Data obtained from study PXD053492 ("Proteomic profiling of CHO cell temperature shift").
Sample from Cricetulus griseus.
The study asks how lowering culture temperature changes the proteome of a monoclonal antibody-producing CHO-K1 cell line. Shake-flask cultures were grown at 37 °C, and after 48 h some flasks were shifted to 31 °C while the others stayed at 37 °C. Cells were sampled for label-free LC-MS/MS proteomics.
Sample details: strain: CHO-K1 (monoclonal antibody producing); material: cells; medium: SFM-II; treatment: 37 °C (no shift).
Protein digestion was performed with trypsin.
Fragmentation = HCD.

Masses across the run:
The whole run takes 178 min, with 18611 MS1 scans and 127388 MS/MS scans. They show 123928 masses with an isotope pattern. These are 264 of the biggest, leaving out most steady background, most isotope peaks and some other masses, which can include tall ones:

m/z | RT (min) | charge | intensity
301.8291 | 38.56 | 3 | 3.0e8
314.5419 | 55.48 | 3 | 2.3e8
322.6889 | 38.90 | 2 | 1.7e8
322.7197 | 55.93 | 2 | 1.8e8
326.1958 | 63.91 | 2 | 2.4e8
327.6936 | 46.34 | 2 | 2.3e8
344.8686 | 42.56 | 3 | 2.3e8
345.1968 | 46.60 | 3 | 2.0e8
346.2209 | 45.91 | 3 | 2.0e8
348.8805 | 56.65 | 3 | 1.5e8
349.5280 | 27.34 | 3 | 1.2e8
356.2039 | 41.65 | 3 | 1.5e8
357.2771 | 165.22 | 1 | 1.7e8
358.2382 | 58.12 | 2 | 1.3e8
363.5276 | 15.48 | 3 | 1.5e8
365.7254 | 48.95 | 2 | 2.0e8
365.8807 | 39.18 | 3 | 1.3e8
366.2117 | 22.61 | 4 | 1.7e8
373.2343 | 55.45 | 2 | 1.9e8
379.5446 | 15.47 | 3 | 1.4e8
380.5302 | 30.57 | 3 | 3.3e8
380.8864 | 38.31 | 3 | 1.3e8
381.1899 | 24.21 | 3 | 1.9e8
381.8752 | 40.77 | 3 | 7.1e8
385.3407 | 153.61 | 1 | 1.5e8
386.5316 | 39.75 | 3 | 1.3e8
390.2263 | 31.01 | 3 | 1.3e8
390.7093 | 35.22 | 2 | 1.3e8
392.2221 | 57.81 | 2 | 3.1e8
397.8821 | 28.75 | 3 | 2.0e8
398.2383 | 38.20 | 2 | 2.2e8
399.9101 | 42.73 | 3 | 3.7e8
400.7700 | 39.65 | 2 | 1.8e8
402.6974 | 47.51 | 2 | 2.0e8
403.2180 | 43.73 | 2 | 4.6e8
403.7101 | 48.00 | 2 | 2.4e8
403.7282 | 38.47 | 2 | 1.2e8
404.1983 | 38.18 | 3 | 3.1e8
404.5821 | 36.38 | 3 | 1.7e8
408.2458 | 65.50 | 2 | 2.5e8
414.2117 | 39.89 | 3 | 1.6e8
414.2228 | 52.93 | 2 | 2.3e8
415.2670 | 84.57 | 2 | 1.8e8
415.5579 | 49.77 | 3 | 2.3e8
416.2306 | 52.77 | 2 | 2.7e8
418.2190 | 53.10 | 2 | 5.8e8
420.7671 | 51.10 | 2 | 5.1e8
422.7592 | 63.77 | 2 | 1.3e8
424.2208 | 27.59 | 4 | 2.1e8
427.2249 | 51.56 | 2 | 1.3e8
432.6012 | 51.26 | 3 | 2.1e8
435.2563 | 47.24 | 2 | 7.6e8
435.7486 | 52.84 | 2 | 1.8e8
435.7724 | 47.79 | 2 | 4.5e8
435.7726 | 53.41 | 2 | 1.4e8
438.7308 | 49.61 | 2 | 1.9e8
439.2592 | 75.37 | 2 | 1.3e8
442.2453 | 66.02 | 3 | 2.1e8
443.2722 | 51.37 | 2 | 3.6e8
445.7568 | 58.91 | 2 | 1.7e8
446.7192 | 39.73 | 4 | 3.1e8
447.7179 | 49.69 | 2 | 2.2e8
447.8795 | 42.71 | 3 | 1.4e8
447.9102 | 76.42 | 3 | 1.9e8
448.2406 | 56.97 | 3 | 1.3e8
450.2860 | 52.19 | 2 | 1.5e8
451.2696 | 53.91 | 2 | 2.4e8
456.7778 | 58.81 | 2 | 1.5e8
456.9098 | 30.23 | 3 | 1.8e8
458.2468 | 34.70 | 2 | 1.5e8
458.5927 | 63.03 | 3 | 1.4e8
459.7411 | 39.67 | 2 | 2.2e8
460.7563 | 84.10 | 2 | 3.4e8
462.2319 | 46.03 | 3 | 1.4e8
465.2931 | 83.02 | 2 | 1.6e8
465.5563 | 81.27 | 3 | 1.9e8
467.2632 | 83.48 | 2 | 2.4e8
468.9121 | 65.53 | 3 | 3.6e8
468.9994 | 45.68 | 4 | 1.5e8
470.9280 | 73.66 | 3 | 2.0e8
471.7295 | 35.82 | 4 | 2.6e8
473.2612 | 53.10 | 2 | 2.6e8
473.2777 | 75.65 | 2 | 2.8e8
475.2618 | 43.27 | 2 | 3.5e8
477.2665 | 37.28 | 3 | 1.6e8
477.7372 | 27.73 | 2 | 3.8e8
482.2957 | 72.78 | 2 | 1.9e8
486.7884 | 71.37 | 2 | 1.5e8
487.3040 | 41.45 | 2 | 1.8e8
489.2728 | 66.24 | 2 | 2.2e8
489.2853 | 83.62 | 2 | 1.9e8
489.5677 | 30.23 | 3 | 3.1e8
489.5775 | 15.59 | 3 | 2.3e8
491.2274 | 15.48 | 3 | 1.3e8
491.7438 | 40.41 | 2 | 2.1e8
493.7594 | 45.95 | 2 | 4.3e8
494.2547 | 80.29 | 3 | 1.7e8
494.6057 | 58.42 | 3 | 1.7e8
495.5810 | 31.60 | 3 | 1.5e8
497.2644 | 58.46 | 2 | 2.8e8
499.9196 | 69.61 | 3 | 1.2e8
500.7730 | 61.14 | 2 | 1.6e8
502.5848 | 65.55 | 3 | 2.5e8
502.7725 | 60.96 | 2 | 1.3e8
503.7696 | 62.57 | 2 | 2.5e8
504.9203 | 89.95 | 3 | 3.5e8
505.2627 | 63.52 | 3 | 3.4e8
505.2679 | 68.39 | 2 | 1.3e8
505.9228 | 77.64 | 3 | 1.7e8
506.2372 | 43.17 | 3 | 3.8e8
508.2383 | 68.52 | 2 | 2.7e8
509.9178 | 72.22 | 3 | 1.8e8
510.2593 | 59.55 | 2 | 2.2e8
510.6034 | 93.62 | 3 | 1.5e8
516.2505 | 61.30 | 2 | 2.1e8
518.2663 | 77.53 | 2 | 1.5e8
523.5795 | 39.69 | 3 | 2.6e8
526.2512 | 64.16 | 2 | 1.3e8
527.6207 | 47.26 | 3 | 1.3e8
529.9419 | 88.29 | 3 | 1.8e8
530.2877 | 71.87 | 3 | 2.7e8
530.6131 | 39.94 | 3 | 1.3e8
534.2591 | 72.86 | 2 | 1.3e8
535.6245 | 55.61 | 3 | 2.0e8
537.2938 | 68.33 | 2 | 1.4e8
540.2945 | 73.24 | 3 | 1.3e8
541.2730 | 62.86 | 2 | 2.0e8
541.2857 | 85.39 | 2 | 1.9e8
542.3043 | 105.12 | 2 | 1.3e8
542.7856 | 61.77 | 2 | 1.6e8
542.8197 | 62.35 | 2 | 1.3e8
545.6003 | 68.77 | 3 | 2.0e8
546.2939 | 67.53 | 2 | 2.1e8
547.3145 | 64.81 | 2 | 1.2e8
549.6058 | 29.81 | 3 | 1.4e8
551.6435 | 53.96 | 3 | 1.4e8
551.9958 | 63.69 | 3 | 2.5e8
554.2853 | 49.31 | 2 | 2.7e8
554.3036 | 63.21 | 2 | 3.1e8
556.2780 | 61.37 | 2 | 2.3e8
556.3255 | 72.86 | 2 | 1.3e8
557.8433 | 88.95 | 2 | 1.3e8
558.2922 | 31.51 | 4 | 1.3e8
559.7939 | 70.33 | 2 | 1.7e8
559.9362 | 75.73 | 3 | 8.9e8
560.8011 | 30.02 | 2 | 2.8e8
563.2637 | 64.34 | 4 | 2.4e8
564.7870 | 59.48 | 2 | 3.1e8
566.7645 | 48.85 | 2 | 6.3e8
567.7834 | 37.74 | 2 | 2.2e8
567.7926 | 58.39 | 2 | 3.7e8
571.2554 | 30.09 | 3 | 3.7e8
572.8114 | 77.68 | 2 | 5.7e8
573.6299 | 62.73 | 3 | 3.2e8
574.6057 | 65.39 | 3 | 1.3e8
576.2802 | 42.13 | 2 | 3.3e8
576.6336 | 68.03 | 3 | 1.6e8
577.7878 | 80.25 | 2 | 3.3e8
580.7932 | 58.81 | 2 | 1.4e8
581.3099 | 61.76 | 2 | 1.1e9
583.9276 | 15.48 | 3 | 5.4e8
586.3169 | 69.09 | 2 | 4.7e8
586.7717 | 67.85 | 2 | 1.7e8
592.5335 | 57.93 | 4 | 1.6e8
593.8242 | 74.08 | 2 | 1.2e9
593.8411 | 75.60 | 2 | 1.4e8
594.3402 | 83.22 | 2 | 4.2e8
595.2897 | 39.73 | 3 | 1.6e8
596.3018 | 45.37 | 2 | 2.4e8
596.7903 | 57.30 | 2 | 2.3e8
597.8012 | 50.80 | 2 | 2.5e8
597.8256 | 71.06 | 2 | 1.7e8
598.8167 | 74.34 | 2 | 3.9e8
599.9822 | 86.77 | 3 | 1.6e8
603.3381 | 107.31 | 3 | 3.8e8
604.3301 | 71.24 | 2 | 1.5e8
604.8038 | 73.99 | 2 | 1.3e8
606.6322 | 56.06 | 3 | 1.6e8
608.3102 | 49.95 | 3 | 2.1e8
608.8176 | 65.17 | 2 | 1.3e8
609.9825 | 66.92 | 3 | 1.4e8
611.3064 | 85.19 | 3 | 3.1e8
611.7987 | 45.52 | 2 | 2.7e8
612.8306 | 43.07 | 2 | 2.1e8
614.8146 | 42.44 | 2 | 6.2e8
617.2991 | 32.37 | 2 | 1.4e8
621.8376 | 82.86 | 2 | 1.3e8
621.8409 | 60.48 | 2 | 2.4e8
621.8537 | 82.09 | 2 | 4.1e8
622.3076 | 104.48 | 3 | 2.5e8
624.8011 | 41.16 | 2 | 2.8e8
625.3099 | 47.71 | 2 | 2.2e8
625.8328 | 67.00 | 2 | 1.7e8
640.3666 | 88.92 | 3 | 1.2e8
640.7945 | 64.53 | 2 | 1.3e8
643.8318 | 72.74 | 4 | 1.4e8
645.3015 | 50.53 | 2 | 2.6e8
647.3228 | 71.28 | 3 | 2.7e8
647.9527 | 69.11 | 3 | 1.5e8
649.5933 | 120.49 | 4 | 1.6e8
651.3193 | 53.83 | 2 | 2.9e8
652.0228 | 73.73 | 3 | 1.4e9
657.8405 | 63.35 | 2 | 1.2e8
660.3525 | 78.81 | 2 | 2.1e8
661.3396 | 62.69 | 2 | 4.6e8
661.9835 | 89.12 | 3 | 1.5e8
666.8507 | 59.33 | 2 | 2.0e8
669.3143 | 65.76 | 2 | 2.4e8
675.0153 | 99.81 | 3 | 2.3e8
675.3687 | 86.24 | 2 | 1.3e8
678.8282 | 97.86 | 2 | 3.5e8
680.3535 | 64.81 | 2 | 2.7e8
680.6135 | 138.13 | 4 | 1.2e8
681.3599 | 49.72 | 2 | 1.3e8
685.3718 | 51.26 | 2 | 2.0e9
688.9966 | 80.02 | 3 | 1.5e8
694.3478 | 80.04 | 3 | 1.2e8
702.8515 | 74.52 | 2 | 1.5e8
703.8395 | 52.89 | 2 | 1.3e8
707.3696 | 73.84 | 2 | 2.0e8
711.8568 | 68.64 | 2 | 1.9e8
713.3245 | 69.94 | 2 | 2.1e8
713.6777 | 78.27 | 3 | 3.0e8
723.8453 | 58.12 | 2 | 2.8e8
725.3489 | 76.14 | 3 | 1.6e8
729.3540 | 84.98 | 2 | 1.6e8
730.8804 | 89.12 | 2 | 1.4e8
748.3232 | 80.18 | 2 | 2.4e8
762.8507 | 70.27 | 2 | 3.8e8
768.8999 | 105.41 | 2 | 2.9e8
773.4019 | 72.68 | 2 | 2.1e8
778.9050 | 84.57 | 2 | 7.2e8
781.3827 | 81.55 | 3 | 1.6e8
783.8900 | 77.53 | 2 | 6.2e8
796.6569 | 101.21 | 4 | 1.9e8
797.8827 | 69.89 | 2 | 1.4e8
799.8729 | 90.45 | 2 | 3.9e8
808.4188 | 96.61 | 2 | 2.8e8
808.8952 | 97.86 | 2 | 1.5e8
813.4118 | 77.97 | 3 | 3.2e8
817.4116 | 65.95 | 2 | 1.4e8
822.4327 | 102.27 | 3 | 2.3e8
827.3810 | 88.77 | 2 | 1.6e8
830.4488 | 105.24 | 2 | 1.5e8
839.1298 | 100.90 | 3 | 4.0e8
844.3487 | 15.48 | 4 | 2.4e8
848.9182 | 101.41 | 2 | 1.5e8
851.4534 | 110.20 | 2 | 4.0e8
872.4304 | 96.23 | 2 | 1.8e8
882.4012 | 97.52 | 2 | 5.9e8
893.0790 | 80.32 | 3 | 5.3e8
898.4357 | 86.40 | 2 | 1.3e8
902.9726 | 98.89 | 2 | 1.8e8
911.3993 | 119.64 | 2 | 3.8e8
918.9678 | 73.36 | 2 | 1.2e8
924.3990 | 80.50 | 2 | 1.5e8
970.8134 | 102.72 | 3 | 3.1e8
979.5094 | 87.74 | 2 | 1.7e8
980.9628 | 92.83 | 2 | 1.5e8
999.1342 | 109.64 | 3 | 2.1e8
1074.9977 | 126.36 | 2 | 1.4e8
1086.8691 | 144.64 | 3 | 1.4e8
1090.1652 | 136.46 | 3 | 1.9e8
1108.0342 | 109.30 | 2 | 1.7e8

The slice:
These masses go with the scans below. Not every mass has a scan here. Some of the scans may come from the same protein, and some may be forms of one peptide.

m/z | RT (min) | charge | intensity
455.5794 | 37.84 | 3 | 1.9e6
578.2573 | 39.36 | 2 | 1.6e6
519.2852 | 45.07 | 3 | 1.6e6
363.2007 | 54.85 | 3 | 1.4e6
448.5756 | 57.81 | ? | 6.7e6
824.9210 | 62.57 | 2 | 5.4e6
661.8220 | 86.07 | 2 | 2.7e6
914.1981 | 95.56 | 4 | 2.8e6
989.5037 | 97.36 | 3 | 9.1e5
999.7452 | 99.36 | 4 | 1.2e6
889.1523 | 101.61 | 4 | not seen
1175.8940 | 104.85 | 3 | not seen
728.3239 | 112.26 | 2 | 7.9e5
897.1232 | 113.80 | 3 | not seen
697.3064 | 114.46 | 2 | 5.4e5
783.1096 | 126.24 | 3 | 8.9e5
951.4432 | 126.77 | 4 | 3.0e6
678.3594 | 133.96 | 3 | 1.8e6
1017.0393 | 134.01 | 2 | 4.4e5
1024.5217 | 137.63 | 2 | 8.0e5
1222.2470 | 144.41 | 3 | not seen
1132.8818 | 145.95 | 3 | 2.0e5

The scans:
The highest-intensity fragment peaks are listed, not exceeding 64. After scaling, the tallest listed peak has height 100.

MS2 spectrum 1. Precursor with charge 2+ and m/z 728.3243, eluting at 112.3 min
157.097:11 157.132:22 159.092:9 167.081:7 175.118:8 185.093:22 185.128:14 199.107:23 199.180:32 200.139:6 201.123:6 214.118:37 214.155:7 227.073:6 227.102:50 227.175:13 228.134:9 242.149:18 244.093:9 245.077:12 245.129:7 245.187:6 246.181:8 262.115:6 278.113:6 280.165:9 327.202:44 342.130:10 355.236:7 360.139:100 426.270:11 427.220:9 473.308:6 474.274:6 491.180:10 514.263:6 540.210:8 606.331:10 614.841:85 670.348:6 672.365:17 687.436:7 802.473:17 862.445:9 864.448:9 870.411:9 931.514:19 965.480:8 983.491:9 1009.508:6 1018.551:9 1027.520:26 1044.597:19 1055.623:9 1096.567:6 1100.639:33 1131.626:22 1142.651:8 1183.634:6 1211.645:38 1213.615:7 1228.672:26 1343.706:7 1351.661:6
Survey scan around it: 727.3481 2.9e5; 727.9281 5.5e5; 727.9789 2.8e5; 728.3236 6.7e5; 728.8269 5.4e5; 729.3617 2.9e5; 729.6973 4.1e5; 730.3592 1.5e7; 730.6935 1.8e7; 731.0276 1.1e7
Assignments:
214.12 → b2
245.08 → y2-H2O
327.20 → b3
342.13 → y3-H2O
360.14 → y3
426.27 → b4
491.18 → y4
540.21 → int(FNYD)
670.35 → b6-NH3
Top hit: VNIVFNYDMPED
ID confidence: probable, 90%

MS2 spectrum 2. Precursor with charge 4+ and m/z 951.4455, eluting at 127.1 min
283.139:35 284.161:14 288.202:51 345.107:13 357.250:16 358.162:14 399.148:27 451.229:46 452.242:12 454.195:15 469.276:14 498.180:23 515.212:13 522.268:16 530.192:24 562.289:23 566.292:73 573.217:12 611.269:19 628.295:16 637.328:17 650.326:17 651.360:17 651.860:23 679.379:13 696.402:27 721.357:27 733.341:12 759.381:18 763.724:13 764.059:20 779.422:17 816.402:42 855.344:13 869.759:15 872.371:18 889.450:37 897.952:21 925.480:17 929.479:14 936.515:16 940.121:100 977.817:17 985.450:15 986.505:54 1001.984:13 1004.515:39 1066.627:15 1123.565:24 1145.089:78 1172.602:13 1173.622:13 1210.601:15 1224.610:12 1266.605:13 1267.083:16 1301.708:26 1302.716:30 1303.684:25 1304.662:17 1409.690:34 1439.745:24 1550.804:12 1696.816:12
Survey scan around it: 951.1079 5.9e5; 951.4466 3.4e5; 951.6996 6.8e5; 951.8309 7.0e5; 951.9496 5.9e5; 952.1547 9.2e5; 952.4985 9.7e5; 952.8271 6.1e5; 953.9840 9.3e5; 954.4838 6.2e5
Assignments:
288.20 → y2
358.16 → int(LDE)
399.15 → int(PDGE)
498.18 → b5-NH3
515.21 → b5
530.19 → int(PDGEM)
562.29 → y10²⁺
611.27 → b6-NH3
628.30 → b6
759.38 → y6
763.72 → y20³⁺
764.06 → y20³⁺ isotope
816.40 → y7
855.34 → b8-NH3
872.37 → b8
925.48 → y16²⁺
929.48 → y8
940.12 → y25³⁺
977.82 → y26³⁺
985.45 → b9
986.51 → y9
1123.57 → y10
1145.09 → y20²⁺
1210.60 → y21²⁺
1266.61 → y22-NH3²⁺
1409.69 → y25²⁺
Top hit: GIDDNLDEIPDGEMPQVDHLVFMVHGIGPVC(cam)DLR
ID confidence: probable, 90%

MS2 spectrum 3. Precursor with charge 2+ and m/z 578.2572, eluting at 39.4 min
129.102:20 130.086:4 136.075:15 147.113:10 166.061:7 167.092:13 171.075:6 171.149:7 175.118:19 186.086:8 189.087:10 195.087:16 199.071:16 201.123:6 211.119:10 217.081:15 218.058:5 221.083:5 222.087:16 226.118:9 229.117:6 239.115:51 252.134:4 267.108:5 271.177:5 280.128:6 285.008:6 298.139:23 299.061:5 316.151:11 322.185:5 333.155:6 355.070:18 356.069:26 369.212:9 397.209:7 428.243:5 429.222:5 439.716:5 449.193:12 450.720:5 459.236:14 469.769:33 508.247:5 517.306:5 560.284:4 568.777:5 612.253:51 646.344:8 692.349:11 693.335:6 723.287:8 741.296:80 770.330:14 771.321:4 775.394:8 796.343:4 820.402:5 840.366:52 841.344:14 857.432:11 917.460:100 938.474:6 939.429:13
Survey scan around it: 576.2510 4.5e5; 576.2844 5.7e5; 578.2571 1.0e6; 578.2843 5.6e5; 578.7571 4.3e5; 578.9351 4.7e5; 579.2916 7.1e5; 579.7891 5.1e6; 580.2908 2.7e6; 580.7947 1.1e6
Assignments:
136.08 → imm(Y)
175.12 → y1
189.09 → a2
199.07 → b2-H2O
217.08 → b2
298.14 → b3-H2O
316.15 → b3
397.21 → b4-H2O
449.19 → y3
612.25 → y4
723.29 → y5-H2O
741.30 → y5
840.37 → y6
939.43 → y7
Top hit: ESVVEYC(cam)NR
ID confidence: secure, 99%

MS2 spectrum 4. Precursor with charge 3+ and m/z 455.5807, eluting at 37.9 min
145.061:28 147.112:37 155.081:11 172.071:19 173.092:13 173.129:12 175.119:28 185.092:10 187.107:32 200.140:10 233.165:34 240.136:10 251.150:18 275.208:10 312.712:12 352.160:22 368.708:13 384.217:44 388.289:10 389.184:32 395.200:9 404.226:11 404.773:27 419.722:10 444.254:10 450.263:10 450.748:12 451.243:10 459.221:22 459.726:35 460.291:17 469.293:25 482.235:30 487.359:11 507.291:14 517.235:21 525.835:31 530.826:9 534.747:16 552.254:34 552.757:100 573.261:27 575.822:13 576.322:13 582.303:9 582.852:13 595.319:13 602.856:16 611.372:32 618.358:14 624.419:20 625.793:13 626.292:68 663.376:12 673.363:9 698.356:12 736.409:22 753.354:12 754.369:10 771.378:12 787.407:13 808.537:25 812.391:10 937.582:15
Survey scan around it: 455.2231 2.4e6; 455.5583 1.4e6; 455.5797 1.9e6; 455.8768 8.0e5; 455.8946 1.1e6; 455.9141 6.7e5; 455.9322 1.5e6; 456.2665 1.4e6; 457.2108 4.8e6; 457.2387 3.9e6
Assignments:
147.11 → y1
187.11 → a2
352.16 → b3
384.22 → y10³⁺
450.75 → y8²⁺
507.29 → y9²⁺
575.82 → y10²⁺
576.32 → y10²⁺ isotope
673.36 → y6
787.41 → y7
Top hit: DVHLLNSARPDK
ID confidence: probable, 90%

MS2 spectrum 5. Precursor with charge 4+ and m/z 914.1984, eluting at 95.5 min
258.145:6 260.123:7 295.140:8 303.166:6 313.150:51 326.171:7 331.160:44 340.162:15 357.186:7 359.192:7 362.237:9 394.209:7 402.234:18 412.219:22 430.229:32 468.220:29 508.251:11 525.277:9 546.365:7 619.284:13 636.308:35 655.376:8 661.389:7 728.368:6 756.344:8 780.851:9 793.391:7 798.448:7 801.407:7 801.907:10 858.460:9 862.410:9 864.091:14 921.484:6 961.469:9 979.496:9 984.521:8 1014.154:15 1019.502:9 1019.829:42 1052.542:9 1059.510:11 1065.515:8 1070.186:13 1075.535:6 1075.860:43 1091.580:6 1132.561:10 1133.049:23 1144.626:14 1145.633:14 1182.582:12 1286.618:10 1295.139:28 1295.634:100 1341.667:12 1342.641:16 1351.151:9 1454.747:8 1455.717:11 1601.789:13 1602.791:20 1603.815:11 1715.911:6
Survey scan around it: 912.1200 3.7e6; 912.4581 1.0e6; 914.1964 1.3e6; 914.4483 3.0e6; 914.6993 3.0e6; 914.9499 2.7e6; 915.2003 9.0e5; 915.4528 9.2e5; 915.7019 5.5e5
Assignments:
258.15 → int(SAV)
260.12 → b3
303.17 → a4
313.15 → b4-H2O
326.17 → int(PEV)
331.16 → b4
340.16 → int(PNQ)
359.19 → int(TSAV)
362.24 → y3
402.23 → a5
412.22 → b5-H2O
430.23 → b5
468.22 → int(PNQQ)
508.25 → int(PAPNQ)
546.37 → y5
636.31 → int(PAPNQQ)
661.39 → y6
798.45 → y7
801.41 → y13²⁺
801.91 → y13²⁺ isotope
984.52 → y8
1019.50 → y25³⁺
1065.52 → b11
1075.54 → y27³⁺
1132.56 → y18²⁺
1286.62 → y21-NH3²⁺
1295.14 → y21²⁺
1341.67 → y11
1454.75 → y12
1601.79 → y13
1602.79 → y13 isotope
Top hit: ATSAVPAPNQQPEVFC(cam)NQIFINNEWHDAISKK
ID confidence: probable, 90%

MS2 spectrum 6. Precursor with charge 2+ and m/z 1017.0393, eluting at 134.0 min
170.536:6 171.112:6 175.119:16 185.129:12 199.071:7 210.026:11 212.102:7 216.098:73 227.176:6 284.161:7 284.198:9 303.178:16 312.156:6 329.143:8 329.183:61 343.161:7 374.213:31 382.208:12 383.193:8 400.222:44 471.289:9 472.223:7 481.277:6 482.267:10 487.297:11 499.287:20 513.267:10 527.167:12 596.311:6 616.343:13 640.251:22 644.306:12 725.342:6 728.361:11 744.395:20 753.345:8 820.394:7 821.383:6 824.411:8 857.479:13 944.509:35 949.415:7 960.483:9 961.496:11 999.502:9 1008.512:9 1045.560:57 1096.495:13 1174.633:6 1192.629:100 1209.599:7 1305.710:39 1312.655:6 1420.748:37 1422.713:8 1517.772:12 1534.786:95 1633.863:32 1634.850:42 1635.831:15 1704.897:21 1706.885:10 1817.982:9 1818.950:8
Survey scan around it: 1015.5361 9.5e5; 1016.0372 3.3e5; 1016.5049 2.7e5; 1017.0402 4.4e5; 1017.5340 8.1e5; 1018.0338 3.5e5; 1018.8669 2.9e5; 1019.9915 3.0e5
Assignments:
171.11 → int(AV)
175.12 → y1
185.13 → int(LA)
199.07 → b2-NH3
216.10 → b2
284.20 → int(LAV)
303.18 → y3
312.16 → b3-NH3
329.14 → int(VND)
329.18 → b3
343.16 → int(NDI)
374.21 → y4
382.21 → b4-H2O
383.19 → b4-NH3
400.22 → b4
471.29 → a5
481.28 → b5-H2O
482.27 → b5-NH3
487.30 → y5
499.29 → b5
596.31 → b6-NH3
616.34 → y6
728.36 → b7
744.40 → y7
824.41 → b8-NH3
857.48 → y8
944.51 → y9
1008.51 → precursor-NH3²⁺
1045.56 → y10
1174.63 → y11-H2O
1192.63 → y11
1305.71 → y12
1420.75 → y13
1517.77 → y14-NH3
1534.79 → y14
1633.86 → y15
1704.90 → y16
1817.98 → y17
Top hit: SQLAVNDIFTSLQEIAGAR
ID confidence: secure, 99%

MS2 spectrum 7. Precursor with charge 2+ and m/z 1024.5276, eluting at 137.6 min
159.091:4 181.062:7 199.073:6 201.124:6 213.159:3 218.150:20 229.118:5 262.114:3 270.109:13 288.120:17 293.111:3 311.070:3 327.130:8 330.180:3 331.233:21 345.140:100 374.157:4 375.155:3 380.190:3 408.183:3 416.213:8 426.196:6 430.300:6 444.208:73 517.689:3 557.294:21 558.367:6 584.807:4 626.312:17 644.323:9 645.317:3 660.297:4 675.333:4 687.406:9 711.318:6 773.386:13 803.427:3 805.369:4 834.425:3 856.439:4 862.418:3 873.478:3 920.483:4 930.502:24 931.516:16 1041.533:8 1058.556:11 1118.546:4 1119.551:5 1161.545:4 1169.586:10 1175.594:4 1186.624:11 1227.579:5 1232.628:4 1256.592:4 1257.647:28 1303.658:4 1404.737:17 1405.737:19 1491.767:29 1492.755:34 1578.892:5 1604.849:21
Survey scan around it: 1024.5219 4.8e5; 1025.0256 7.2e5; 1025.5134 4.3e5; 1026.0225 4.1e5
Assignments:
159.09 → imm(W)
199.07 → b2-H2O
201.12 → y2-NH3
213.16 → int(VL)
218.15 → y2
270.11 → b3-H2O
288.12 → b3
327.13 → b4-H2O
331.23 → y3
345.14 → b4
416.21 → a5
426.20 → b5-H2O
430.30 → y4
444.21 → b5
557.29 → b6
558.37 → y5
584.81 → y10-H2O²⁺
626.31 → b7-H2O
644.32 → b7
687.41 → y6
773.39 → b8-H2O
862.42 → b9
873.48 → y7
930.50 → y8
1041.53 → y9-NH3
1058.56 → y9
1118.55 → b11
1119.55 → b11 isotope
1169.59 → y10-NH3
1186.62 → y10
1257.65 → y11
1404.74 → y12
1405.74 → y12 isotope
1491.77 → y13
1604.85 → y14
Top hit: (ac)-SSAGVLSFAQQGWEQVLAK
ID confidence: secure, 99%

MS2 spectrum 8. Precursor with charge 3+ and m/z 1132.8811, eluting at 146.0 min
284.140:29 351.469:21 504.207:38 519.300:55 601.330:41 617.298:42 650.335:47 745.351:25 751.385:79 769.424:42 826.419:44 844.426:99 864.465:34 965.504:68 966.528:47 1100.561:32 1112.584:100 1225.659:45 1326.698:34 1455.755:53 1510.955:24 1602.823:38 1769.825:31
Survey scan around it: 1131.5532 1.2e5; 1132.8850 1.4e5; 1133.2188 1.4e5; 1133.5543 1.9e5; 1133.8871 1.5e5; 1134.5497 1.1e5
Assignments:
504.21 → b4
519.30 → y4
617.30 → b5
650.34 → y5
745.35 → b7
751.39 → y6
826.42 → b8-H2O
844.43 → b8
864.47 → y7
965.50 → y8
1112.58 → y9
1225.66 → y10
1326.70 → y11
1455.76 → y12
1602.82 → y13
Top hit: C(cam)LTEIAGVSVSQYEEQFETLFTLTMMQLK
ID confidence: secure, 99%

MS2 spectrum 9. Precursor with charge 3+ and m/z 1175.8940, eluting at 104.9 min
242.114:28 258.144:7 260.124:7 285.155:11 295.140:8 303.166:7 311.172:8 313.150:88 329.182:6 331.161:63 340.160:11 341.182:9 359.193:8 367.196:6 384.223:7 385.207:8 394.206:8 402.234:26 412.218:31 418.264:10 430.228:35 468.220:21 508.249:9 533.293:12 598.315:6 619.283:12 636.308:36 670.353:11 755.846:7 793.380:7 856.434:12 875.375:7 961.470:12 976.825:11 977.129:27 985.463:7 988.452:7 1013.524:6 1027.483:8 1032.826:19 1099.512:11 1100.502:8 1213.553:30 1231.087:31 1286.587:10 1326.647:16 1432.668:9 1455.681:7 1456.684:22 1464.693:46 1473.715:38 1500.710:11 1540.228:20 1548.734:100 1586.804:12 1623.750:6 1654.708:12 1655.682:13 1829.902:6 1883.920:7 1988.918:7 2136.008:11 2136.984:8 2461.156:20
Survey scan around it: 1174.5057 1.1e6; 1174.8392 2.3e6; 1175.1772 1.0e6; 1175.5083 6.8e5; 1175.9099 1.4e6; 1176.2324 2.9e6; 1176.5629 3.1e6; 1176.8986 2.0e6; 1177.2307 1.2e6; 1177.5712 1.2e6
Against scan 5, the neutral mass is about 128.10 Da lighter. Shared peaks include scan 5's b3, b4 and b5. Shifted by that mass: scan 5's y5 to 418.26 (y4 here), y6 to 533.29 (y5 here), y7 to 670.35 (y6 here), y8 to 856.43 (y7 here), y11 to 1213.55 (y10 here).
Assignments:
242.11 → b3-H2O
258.14 → y5-H2O²⁺
260.12 → b3
303.17 → a4
313.15 → b4-H2O
331.16 → b4
340.16 → int(PNQ)
359.19 → int(TSAV)
402.23 → a5
412.22 → b5-H2O
418.26 → y4
430.23 → b5
468.22 → int(PNQQ)
508.25 → int(PAPNQ)
533.29 → y5
598.32 → b7
636.31 → int(PAPNQQ)
670.35 → y6
856.43 → y7
985.46 → y8
1099.51 → y9
1213.55 → y10
1231.09 → y20²⁺
1286.59 → y21-NH3²⁺
1326.65 → y11
1455.68 → y12-H2O
1456.68 → y12-NH3
1464.69 → y24²⁺
1473.72 → y12
1540.23 → y26-NH3²⁺
1548.73 → y26²⁺
1586.80 → y13
1988.92 → y16
2136.01 → y17
2461.16 → y20
Top hit: ATSAVPAPNQQPEVFC(cam)NQIFINNEWHDAISK
ID confidence: secure, 99%

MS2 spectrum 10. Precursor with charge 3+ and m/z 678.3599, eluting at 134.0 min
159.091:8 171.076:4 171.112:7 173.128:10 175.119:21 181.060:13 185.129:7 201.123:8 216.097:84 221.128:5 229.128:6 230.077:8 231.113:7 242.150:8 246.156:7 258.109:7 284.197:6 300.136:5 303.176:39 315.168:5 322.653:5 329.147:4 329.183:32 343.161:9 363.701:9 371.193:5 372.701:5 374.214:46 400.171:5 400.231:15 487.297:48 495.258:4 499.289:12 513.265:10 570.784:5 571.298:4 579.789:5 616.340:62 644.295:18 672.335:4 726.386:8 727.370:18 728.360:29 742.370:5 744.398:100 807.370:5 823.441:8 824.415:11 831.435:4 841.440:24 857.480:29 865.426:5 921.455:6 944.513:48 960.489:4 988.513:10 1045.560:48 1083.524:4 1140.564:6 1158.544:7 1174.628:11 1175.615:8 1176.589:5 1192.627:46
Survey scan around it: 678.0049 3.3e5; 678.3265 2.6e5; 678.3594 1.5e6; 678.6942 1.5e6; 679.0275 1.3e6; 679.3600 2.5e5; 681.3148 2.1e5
Same neutral mass as scan 6, at another charge and at about the same time. The peaks in common include that scan's y4, y5, y6, y7, y8, y9, y10 and y11.
Assignments:
171.11 → int(AV)
173.13 → int(SL-CO)
175.12 → y1
185.13 → int(LA)
201.12 → int(SL)
216.10 → b2
229.13 → y2-NH3
230.08 → int(ND)
242.15 → int(QL)
246.16 → y2
258.11 → int(QE)
284.20 → int(LAV)
303.18 → y3
329.15 → int(VND)
329.18 → b3
343.16 → int(NDI)
363.70 → y7-H2O²⁺
371.19 → int(LQE)
372.70 → y7²⁺
374.21 → y4
487.30 → y5
499.29 → b5
616.34 → y6
726.39 → y7-H2O
727.37 → y7-NH3
728.36 → b7
744.40 → y7
824.42 → b8-NH3
841.44 → b8
857.48 → y8
944.51 → y9
988.51 → b9
1045.56 → y10
1174.63 → y11-H2O
1175.62 → y11-NH3
1176.59 → b11
1192.63 → y11
Top hit: SQLAVNDIFTSLQEIAGAR
ID confidence: secure, 99%

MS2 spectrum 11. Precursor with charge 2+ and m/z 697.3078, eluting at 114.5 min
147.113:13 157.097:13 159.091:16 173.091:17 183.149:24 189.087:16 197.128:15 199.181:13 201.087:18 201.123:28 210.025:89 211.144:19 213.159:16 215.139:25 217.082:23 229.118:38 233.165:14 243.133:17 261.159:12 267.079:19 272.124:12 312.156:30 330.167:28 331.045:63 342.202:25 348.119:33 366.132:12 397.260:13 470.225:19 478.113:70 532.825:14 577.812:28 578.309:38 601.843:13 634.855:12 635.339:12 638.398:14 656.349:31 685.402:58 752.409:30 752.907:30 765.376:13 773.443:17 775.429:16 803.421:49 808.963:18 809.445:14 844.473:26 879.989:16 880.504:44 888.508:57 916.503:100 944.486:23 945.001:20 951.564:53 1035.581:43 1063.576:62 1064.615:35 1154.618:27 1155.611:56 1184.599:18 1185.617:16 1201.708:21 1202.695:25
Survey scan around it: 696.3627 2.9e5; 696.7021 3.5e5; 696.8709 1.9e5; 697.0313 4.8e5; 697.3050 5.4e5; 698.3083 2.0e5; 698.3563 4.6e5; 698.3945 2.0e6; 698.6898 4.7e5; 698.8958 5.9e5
Assignments: no assignments
Top hit: unassigned

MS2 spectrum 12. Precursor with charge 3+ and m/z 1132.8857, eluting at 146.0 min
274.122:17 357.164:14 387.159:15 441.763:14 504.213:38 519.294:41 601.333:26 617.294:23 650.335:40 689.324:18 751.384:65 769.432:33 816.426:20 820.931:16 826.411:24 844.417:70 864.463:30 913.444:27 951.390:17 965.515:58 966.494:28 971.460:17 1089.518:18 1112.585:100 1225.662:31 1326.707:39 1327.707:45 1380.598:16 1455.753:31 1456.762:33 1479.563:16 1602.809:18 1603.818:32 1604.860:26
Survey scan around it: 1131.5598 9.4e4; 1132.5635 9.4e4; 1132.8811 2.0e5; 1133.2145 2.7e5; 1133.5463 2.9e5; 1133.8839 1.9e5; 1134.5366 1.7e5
Same precursor as scan 8 and at about the same time. Shared peaks include that scan's y6, y7, y8, y9, y10, y11, y12 and y13.
Assignments:
274.12 → b2
357.16 → b3-H2O
504.21 → b4
519.29 → y4
617.29 → b5
650.34 → y5
751.38 → y6
816.43 → a8
826.41 → b8-H2O
844.42 → b8
864.46 → y7
913.44 → b9-H2O
965.52 → y8
1112.59 → y9
1225.66 → y10
1326.71 → y11
1327.71 → y11 isotope
1455.75 → y12
1456.76 → y12 isotope
1602.81 → y13
1603.82 → y13 isotope
Top hit: C(cam)LTEIAGVSVSQYEEQFETLFTLTMMQLK
ID confidence: secure, 99%

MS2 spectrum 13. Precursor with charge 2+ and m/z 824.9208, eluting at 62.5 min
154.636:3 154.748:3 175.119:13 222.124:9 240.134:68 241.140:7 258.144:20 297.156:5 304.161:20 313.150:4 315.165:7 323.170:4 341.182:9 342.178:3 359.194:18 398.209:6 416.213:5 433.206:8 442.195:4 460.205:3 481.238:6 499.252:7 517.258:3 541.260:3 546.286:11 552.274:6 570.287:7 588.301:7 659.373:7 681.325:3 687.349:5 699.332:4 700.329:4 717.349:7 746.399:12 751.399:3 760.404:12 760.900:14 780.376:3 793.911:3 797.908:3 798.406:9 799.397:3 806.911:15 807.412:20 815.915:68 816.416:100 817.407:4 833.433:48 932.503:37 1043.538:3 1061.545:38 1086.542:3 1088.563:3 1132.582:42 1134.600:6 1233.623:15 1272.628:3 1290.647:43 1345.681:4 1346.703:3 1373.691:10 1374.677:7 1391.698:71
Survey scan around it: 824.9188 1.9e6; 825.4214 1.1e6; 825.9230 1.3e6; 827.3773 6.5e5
Assignments: no assignments
Top hit: unassigned

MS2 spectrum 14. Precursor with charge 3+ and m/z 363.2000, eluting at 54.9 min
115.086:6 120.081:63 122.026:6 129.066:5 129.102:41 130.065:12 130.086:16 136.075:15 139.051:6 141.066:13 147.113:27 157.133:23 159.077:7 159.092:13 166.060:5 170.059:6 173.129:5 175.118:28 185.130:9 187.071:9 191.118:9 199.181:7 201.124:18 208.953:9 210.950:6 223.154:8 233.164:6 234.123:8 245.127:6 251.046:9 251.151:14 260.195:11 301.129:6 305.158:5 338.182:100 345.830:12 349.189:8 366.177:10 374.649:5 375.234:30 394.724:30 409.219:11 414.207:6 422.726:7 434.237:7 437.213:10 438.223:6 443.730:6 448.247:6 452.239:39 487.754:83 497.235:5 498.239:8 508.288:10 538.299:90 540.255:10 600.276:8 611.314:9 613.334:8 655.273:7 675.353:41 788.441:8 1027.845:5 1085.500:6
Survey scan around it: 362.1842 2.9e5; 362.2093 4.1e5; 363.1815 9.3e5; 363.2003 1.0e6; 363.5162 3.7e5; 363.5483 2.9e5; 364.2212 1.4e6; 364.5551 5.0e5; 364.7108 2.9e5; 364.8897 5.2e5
Assignments:
136.08 → imm(Y)
157.13 → a2
159.08 → int(AD-CO)
173.13 → int(LS-CO)
175.12 → y1
185.13 → b2
187.07 → int(AD)
201.12 → int(LS)
223.15 → int(LH-CO)
245.13 → y2-NH3
251.15 → int(LH)
301.13 → int(HY)
338.18 → y5²⁺
366.18 → int(DLH)
375.23 → y3
394.72 → y6²⁺
437.21 → int(ADLH)
443.73 → y7-NH3²⁺
452.24 → y7²⁺
487.75 → y8²⁺
538.30 → y4
675.35 → y5
788.44 → y6
Top hit: LADLHYLSR
ID confidence: secure, 99%

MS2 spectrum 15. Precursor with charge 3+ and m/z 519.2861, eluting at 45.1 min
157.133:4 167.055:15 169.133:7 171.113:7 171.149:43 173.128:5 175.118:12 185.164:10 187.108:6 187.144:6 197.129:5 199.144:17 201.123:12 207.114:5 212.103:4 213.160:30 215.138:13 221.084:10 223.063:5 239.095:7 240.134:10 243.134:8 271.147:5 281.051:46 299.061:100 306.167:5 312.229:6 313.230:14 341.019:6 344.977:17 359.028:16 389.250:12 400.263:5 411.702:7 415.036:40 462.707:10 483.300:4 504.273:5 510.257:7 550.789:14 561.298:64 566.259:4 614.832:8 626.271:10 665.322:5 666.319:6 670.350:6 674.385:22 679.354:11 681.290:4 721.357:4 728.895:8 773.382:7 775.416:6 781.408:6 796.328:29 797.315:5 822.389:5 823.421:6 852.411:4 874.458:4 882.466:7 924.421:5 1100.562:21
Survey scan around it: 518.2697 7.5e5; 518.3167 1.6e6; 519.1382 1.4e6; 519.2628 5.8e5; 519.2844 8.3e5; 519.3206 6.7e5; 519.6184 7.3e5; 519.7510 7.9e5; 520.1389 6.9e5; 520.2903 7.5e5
Assignments:
171.15 → a2
175.12 → y1
199.14 → b2
389.25 → y3
504.27 → y4
550.79 → y10²⁺
561.30 → y5
614.83 → y11²⁺
670.35 → y12-H2O²⁺
674.39 → y6
679.35 → y12²⁺
728.90 → y13²⁺
775.42 → y7
781.41 → b7
882.47 → b8
1100.56 → y10
Top hit: VVEKPNNTIGDITR
ID confidence: secure, 99%

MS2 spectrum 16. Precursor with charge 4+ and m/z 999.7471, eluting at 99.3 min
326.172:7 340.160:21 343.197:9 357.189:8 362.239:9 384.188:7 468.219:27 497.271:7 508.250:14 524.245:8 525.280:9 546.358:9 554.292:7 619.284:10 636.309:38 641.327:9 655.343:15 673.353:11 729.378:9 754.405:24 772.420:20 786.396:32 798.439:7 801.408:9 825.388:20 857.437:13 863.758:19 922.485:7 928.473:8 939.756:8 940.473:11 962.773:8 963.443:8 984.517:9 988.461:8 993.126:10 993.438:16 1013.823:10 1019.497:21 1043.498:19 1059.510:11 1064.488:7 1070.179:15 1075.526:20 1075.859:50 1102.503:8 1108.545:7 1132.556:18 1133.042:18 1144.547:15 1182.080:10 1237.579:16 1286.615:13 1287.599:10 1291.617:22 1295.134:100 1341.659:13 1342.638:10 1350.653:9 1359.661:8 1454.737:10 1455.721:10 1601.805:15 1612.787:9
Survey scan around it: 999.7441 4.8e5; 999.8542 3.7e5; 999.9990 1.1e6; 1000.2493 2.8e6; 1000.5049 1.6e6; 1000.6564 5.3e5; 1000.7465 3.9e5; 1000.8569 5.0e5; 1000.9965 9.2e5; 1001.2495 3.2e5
Relative to scan 5, this peptide measures about 342.19 Da heavier. Recurring here: scan 5's y11, y12, y13, y13²⁺, y18²⁺, y21²⁺, y25³⁺ and y27³⁺. Shifted by that mass: scan 5's b4 to 673.35 (b8 here), b5 to 772.42 (b9 here).
Assignments:
326.17 → int(PEV)
340.16 → int(PNQ)
343.20 → b4
362.24 → y3
468.22 → int(PNQQ)
497.27 → b6-H2O
508.25 → int(PAPNQ)
546.36 → y5
636.31 → int(PAPNQQ)
655.34 → b8-H2O
673.35 → b8
754.41 → b9-H2O
772.42 → b9
798.44 → y7
801.41 → y13²⁺
863.76 → y21³⁺
984.52 → y8
1019.50 → y25³⁺
1075.53 → y27³⁺
1075.86 → y27³⁺ isotope
1108.55 → y28³⁺
1132.56 → y18²⁺
1182.08 → y19²⁺
1286.62 → y21-NH3²⁺
1295.13 → y21²⁺
1341.66 → y11
1350.65 → y22-NH3²⁺
1454.74 → y12
1601.81 → y13
1612.79 → y27²⁺
Top hit: LSAAATSAVPAPNQQPEVFC(cam)NQIFINNEWHDAISKK
ID confidence: probable, 90%

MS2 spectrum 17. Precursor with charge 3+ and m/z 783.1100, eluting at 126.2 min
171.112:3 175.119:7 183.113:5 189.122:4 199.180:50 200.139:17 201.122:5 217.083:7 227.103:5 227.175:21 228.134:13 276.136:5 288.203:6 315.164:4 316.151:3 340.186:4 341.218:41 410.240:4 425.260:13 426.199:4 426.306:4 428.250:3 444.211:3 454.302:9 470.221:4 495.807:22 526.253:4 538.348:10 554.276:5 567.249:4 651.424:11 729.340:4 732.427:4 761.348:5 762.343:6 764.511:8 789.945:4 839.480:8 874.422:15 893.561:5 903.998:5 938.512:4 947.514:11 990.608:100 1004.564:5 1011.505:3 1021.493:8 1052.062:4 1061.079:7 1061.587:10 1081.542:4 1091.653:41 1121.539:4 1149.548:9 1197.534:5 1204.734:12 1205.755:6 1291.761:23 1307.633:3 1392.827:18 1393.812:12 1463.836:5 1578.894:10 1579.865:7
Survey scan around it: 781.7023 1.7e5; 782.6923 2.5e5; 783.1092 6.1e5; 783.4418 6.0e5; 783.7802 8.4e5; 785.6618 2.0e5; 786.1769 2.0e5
Assignments:
175.12 → y1
183.11 → int(LS-H2O)
199.18 → a2
200.14 → int(IN-CO)
201.12 → int(LS)
217.08 → int(SE)
227.10 → int(PE)
227.18 → b2
228.13 → int(IN)
288.20 → y2
315.16 → int(NLS)
316.15 → int(SEV)
340.19 → int(PEL)
341.22 → b3
425.26 → y3
426.31 → a4
428.25 → int(INLS)
444.21 → int(NLSE)
454.30 → b4
495.81 → y8²⁺
538.35 → y4
651.42 → y5
732.43 → y13²⁺
764.51 → y6
789.95 → y14²⁺
839.48 → y15²⁺
893.56 → y7
904.00 → y16²⁺
938.51 → y17-H2O²⁺
947.51 → y17²⁺
990.61 → y8
1052.06 → y19-H2O²⁺
1061.08 → y19²⁺
1061.59 → y19²⁺ isotope
1091.65 → y9
1204.73 → y10
1291.76 → y11
1392.83 → y12
1578.89 → y14
Top hit: LINLSEVDATSLTPELLLHIR
ID confidence: secure, 99%

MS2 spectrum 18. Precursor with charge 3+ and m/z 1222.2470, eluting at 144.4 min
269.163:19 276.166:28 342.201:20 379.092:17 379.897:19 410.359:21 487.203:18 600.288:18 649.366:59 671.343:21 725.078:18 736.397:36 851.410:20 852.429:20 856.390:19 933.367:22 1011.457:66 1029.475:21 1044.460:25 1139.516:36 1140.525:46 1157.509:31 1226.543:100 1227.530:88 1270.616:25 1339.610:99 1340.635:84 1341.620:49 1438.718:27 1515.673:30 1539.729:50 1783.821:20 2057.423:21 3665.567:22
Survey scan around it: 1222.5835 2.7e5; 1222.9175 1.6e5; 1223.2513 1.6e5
Assignments:
276.17 → y2
342.20 → b3
487.20 → int(DLEE)
649.37 → y5
736.40 → y6
851.41 → y7
1011.46 → y8
1139.52 → y9
1140.53 → y9 isotope
1157.51 → b10
1226.54 → y10
1270.62 → b11
1339.61 → y11
1438.72 → y12
1539.73 → y13
Top hit: IIDLEEAEDEIEDIQQEITVLSQC(cam)DSPYITR
ID confidence: probable, 90%

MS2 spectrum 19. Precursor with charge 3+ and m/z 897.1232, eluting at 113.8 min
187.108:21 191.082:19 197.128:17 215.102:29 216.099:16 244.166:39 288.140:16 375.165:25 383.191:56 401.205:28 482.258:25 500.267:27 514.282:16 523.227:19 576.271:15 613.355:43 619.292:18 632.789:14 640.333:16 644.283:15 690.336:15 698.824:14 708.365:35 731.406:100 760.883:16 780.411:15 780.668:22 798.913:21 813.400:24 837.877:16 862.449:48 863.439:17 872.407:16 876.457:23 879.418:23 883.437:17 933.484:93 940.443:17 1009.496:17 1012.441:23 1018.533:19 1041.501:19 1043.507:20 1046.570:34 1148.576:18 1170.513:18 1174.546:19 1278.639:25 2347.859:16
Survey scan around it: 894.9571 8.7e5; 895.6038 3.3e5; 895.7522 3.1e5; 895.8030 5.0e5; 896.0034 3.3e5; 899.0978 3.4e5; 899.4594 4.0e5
Assignments:
187.11 → a2
215.10 → b2
216.10 → int(NT)
244.17 → y2
375.17 → int(PYN)
383.19 → b4-H2O
401.21 → b4
482.26 → b5-H2O
500.27 → b5
613.36 → b6
731.41 → y6
862.45 → y7
933.48 → y8
1046.57 → y9
Top hit: VDVSVINTEGLEGGGNTIAMPYNLPK via the M+1 peak
ID confidence: probable, 85%

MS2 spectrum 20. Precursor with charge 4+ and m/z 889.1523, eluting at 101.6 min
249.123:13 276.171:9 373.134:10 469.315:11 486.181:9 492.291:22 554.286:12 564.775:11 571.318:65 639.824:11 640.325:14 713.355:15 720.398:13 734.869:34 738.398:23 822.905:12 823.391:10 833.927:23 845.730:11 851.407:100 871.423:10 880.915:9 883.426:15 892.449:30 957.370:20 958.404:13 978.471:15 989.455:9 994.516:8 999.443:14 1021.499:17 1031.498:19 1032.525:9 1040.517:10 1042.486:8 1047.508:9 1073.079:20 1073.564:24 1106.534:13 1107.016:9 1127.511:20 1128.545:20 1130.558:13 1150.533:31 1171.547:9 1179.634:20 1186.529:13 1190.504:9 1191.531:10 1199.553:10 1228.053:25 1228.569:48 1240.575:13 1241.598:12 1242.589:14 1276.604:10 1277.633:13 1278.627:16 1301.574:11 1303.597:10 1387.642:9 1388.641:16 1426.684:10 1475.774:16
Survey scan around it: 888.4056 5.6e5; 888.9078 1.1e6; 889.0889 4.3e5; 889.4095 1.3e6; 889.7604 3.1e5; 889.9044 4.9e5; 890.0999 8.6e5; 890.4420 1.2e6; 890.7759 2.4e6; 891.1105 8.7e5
Assignments:
469.32 → y4
486.18 → b4
738.40 → y14²⁺
957.37 → b8
989.46 → y18²⁺
1179.63 → y11
1242.59 → y22²⁺
1475.77 → y14
Top hit: (ac)-AEQDVENELLDYDEDEEPQAPQESTPAPPKK
ID confidence: uncertain, 60%

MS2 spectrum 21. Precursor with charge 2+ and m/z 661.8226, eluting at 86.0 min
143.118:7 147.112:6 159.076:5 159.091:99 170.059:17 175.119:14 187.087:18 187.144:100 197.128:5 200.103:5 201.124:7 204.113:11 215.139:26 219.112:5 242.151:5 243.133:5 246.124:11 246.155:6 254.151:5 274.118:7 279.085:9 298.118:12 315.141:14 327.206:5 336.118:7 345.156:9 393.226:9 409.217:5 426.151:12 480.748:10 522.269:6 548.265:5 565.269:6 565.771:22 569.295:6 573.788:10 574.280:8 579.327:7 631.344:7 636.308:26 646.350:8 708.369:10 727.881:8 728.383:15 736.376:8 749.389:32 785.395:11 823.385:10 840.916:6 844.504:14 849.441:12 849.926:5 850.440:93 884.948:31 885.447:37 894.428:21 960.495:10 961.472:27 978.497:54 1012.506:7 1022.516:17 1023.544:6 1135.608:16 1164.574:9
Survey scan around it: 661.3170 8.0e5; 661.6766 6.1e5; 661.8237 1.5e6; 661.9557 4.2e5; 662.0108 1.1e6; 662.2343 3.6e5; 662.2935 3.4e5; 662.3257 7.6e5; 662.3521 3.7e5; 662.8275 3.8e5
Assignments:
159.08 → b2
159.09 → imm(W)
175.12 → y1
219.11 → int(FA)
246.16 → y2
345.16 → b3
393.23 → y3
480.75 → y8-H2O²⁺
522.27 → y4
573.79 → y9-H2O²⁺
574.28 → y9-NH3²⁺
636.31 → y5
749.39 → y6
850.44 → y7
960.50 → y8-H2O
961.47 → y8-NH3
978.50 → y8
1164.57 → y9
Top hit: SAWQTLNEFAR
ID confidence: secure, 99%
Likely interfering peptide: TIAQDYGVLKADEGISFR/3 at m/z 661.68, with b2 215.14, y3 409.22, y5 579.33, y6 708.37, y8 894.43, y10 1135.61

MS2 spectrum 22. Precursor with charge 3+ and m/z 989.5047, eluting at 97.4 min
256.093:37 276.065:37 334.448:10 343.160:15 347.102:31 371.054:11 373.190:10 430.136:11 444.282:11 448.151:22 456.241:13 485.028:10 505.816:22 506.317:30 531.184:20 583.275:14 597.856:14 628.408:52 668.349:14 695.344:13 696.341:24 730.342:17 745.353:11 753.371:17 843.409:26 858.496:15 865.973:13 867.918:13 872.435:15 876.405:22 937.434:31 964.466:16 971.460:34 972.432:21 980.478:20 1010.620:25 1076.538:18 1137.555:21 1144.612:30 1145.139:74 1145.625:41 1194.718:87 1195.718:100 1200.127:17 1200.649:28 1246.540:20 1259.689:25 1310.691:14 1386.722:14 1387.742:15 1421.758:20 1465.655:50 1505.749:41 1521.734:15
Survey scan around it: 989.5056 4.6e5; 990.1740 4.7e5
Assignments:
276.07 → b2
347.10 → b3
430.14 → b4-H2O
448.15 → b4
505.82 → y10²⁺
506.32 → y10²⁺ isotope
531.18 → b5-H2O
597.86 → y12²⁺
628.41 → y6
1010.62 → y10
1144.61 → y22²⁺
1194.72 → y12
1195.72 → y12 isotope
1200.13 → y23-NH3²⁺
1465.66 → b13-H2O
Top hit: DC(cam)ATTQPLQETHTSSIPSPTALPISALK via the M+2 peak
ID confidence: probable, 85%

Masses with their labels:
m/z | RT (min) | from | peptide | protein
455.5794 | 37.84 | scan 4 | DVHLLNSARPDK | Scfd2
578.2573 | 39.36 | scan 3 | ESVVEYC(cam)NR | Sec62
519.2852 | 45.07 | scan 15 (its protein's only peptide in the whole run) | VVEKPNNTIGDITR | Zfyve16 (rests on one peptide)
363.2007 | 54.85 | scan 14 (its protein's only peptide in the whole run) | LADLHYLSR | Ripk2 (rests on one peptide)
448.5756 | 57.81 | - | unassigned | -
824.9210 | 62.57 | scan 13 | unassigned | -
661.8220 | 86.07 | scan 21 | SAWQTLNEFAR | Sec23ip
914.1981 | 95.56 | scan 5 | ATSAVPAPNQQPEVFC(cam)NQIFINNEWHDAISKK | Aldh2
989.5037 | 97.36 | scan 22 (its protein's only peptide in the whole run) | DC(cam)ATTQPLQETHTSSIPSPTALPISALK via the M+2 peak | Zfyve16 (rests on one peptide)
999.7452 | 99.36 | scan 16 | LSAAATSAVPAPNQQPEVFC(cam)NQIFINNEWHDAISKK | Aldh2
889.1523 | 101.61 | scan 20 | (ac)-AEQDVENELLDYDEDEEPQAPQESTPAPPKK (uncertain) | RNA helicase (A0A061IEQ4), if the peptide is right
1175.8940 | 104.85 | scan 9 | ATSAVPAPNQQPEVFC(cam)NQIFINNEWHDAISK | Aldh2
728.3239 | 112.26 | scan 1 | VNIVFNYDMPED | RNA helicase (A0A061IEQ4)
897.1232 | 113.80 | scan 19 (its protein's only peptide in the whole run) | VDVSVINTEGLEGGGNTIAMPYNLPK via the M+1 peak | Zfyve16 (rests on one peptide)
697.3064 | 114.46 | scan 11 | unassigned | -
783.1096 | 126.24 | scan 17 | LINLSEVDATSLTPELLLHIR | Scfd2
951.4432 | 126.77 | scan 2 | GIDDNLDEIPDGEMPQVDHLVFMVHGIGPVC(cam)DLR | Sec23ip
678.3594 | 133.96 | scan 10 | SQLAVNDIFTSLQEIAGAR | Scfd2
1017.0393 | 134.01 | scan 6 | SQLAVNDIFTSLQEIAGAR | Scfd2
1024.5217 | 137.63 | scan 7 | (ac)-SSAGVLSFAQQGWEQVLAK | Scfd2
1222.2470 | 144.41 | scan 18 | IIDLEEAEDEIEDIQQEITVLSQC(cam)DSPYITR | a variant or close relative of Stk24
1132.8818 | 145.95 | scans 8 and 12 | C(cam)LTEIAGVSVSQYEEQFETLFTLTMMQLK | Xpo1

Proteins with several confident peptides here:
- Scans 2 and 21: 2 peptides of SEC23-interacting protein isoform X1 (Sec23ip, A0A8C2MIY7). These scans cover residues 424-457 and 877-887 of its 996 residues.
- Scans 4, 6, 7, 10 and 17: 4 peptides of Sec1 family domain containing 2 (Scfd2, A0A8C2M026). These scans cover residues 2-20, 183-194, 197-217 and 533-551 of its 684 residues.
- Scans 5, 9 and 16: 3 peptides of aldehyde dehydrogenase (NAD(+)) (Aldh2, A0A3L7HPN8). These scans cover residues 19-54 of its 519 residues.
- Scans 15, 19 and 22: 3 peptides of Zinc finger FYVE domain-containing protein (Zfyve16, G3HXA8). These scans cover residues 282-307, 819-846 and 904-917 of its 1523 residues.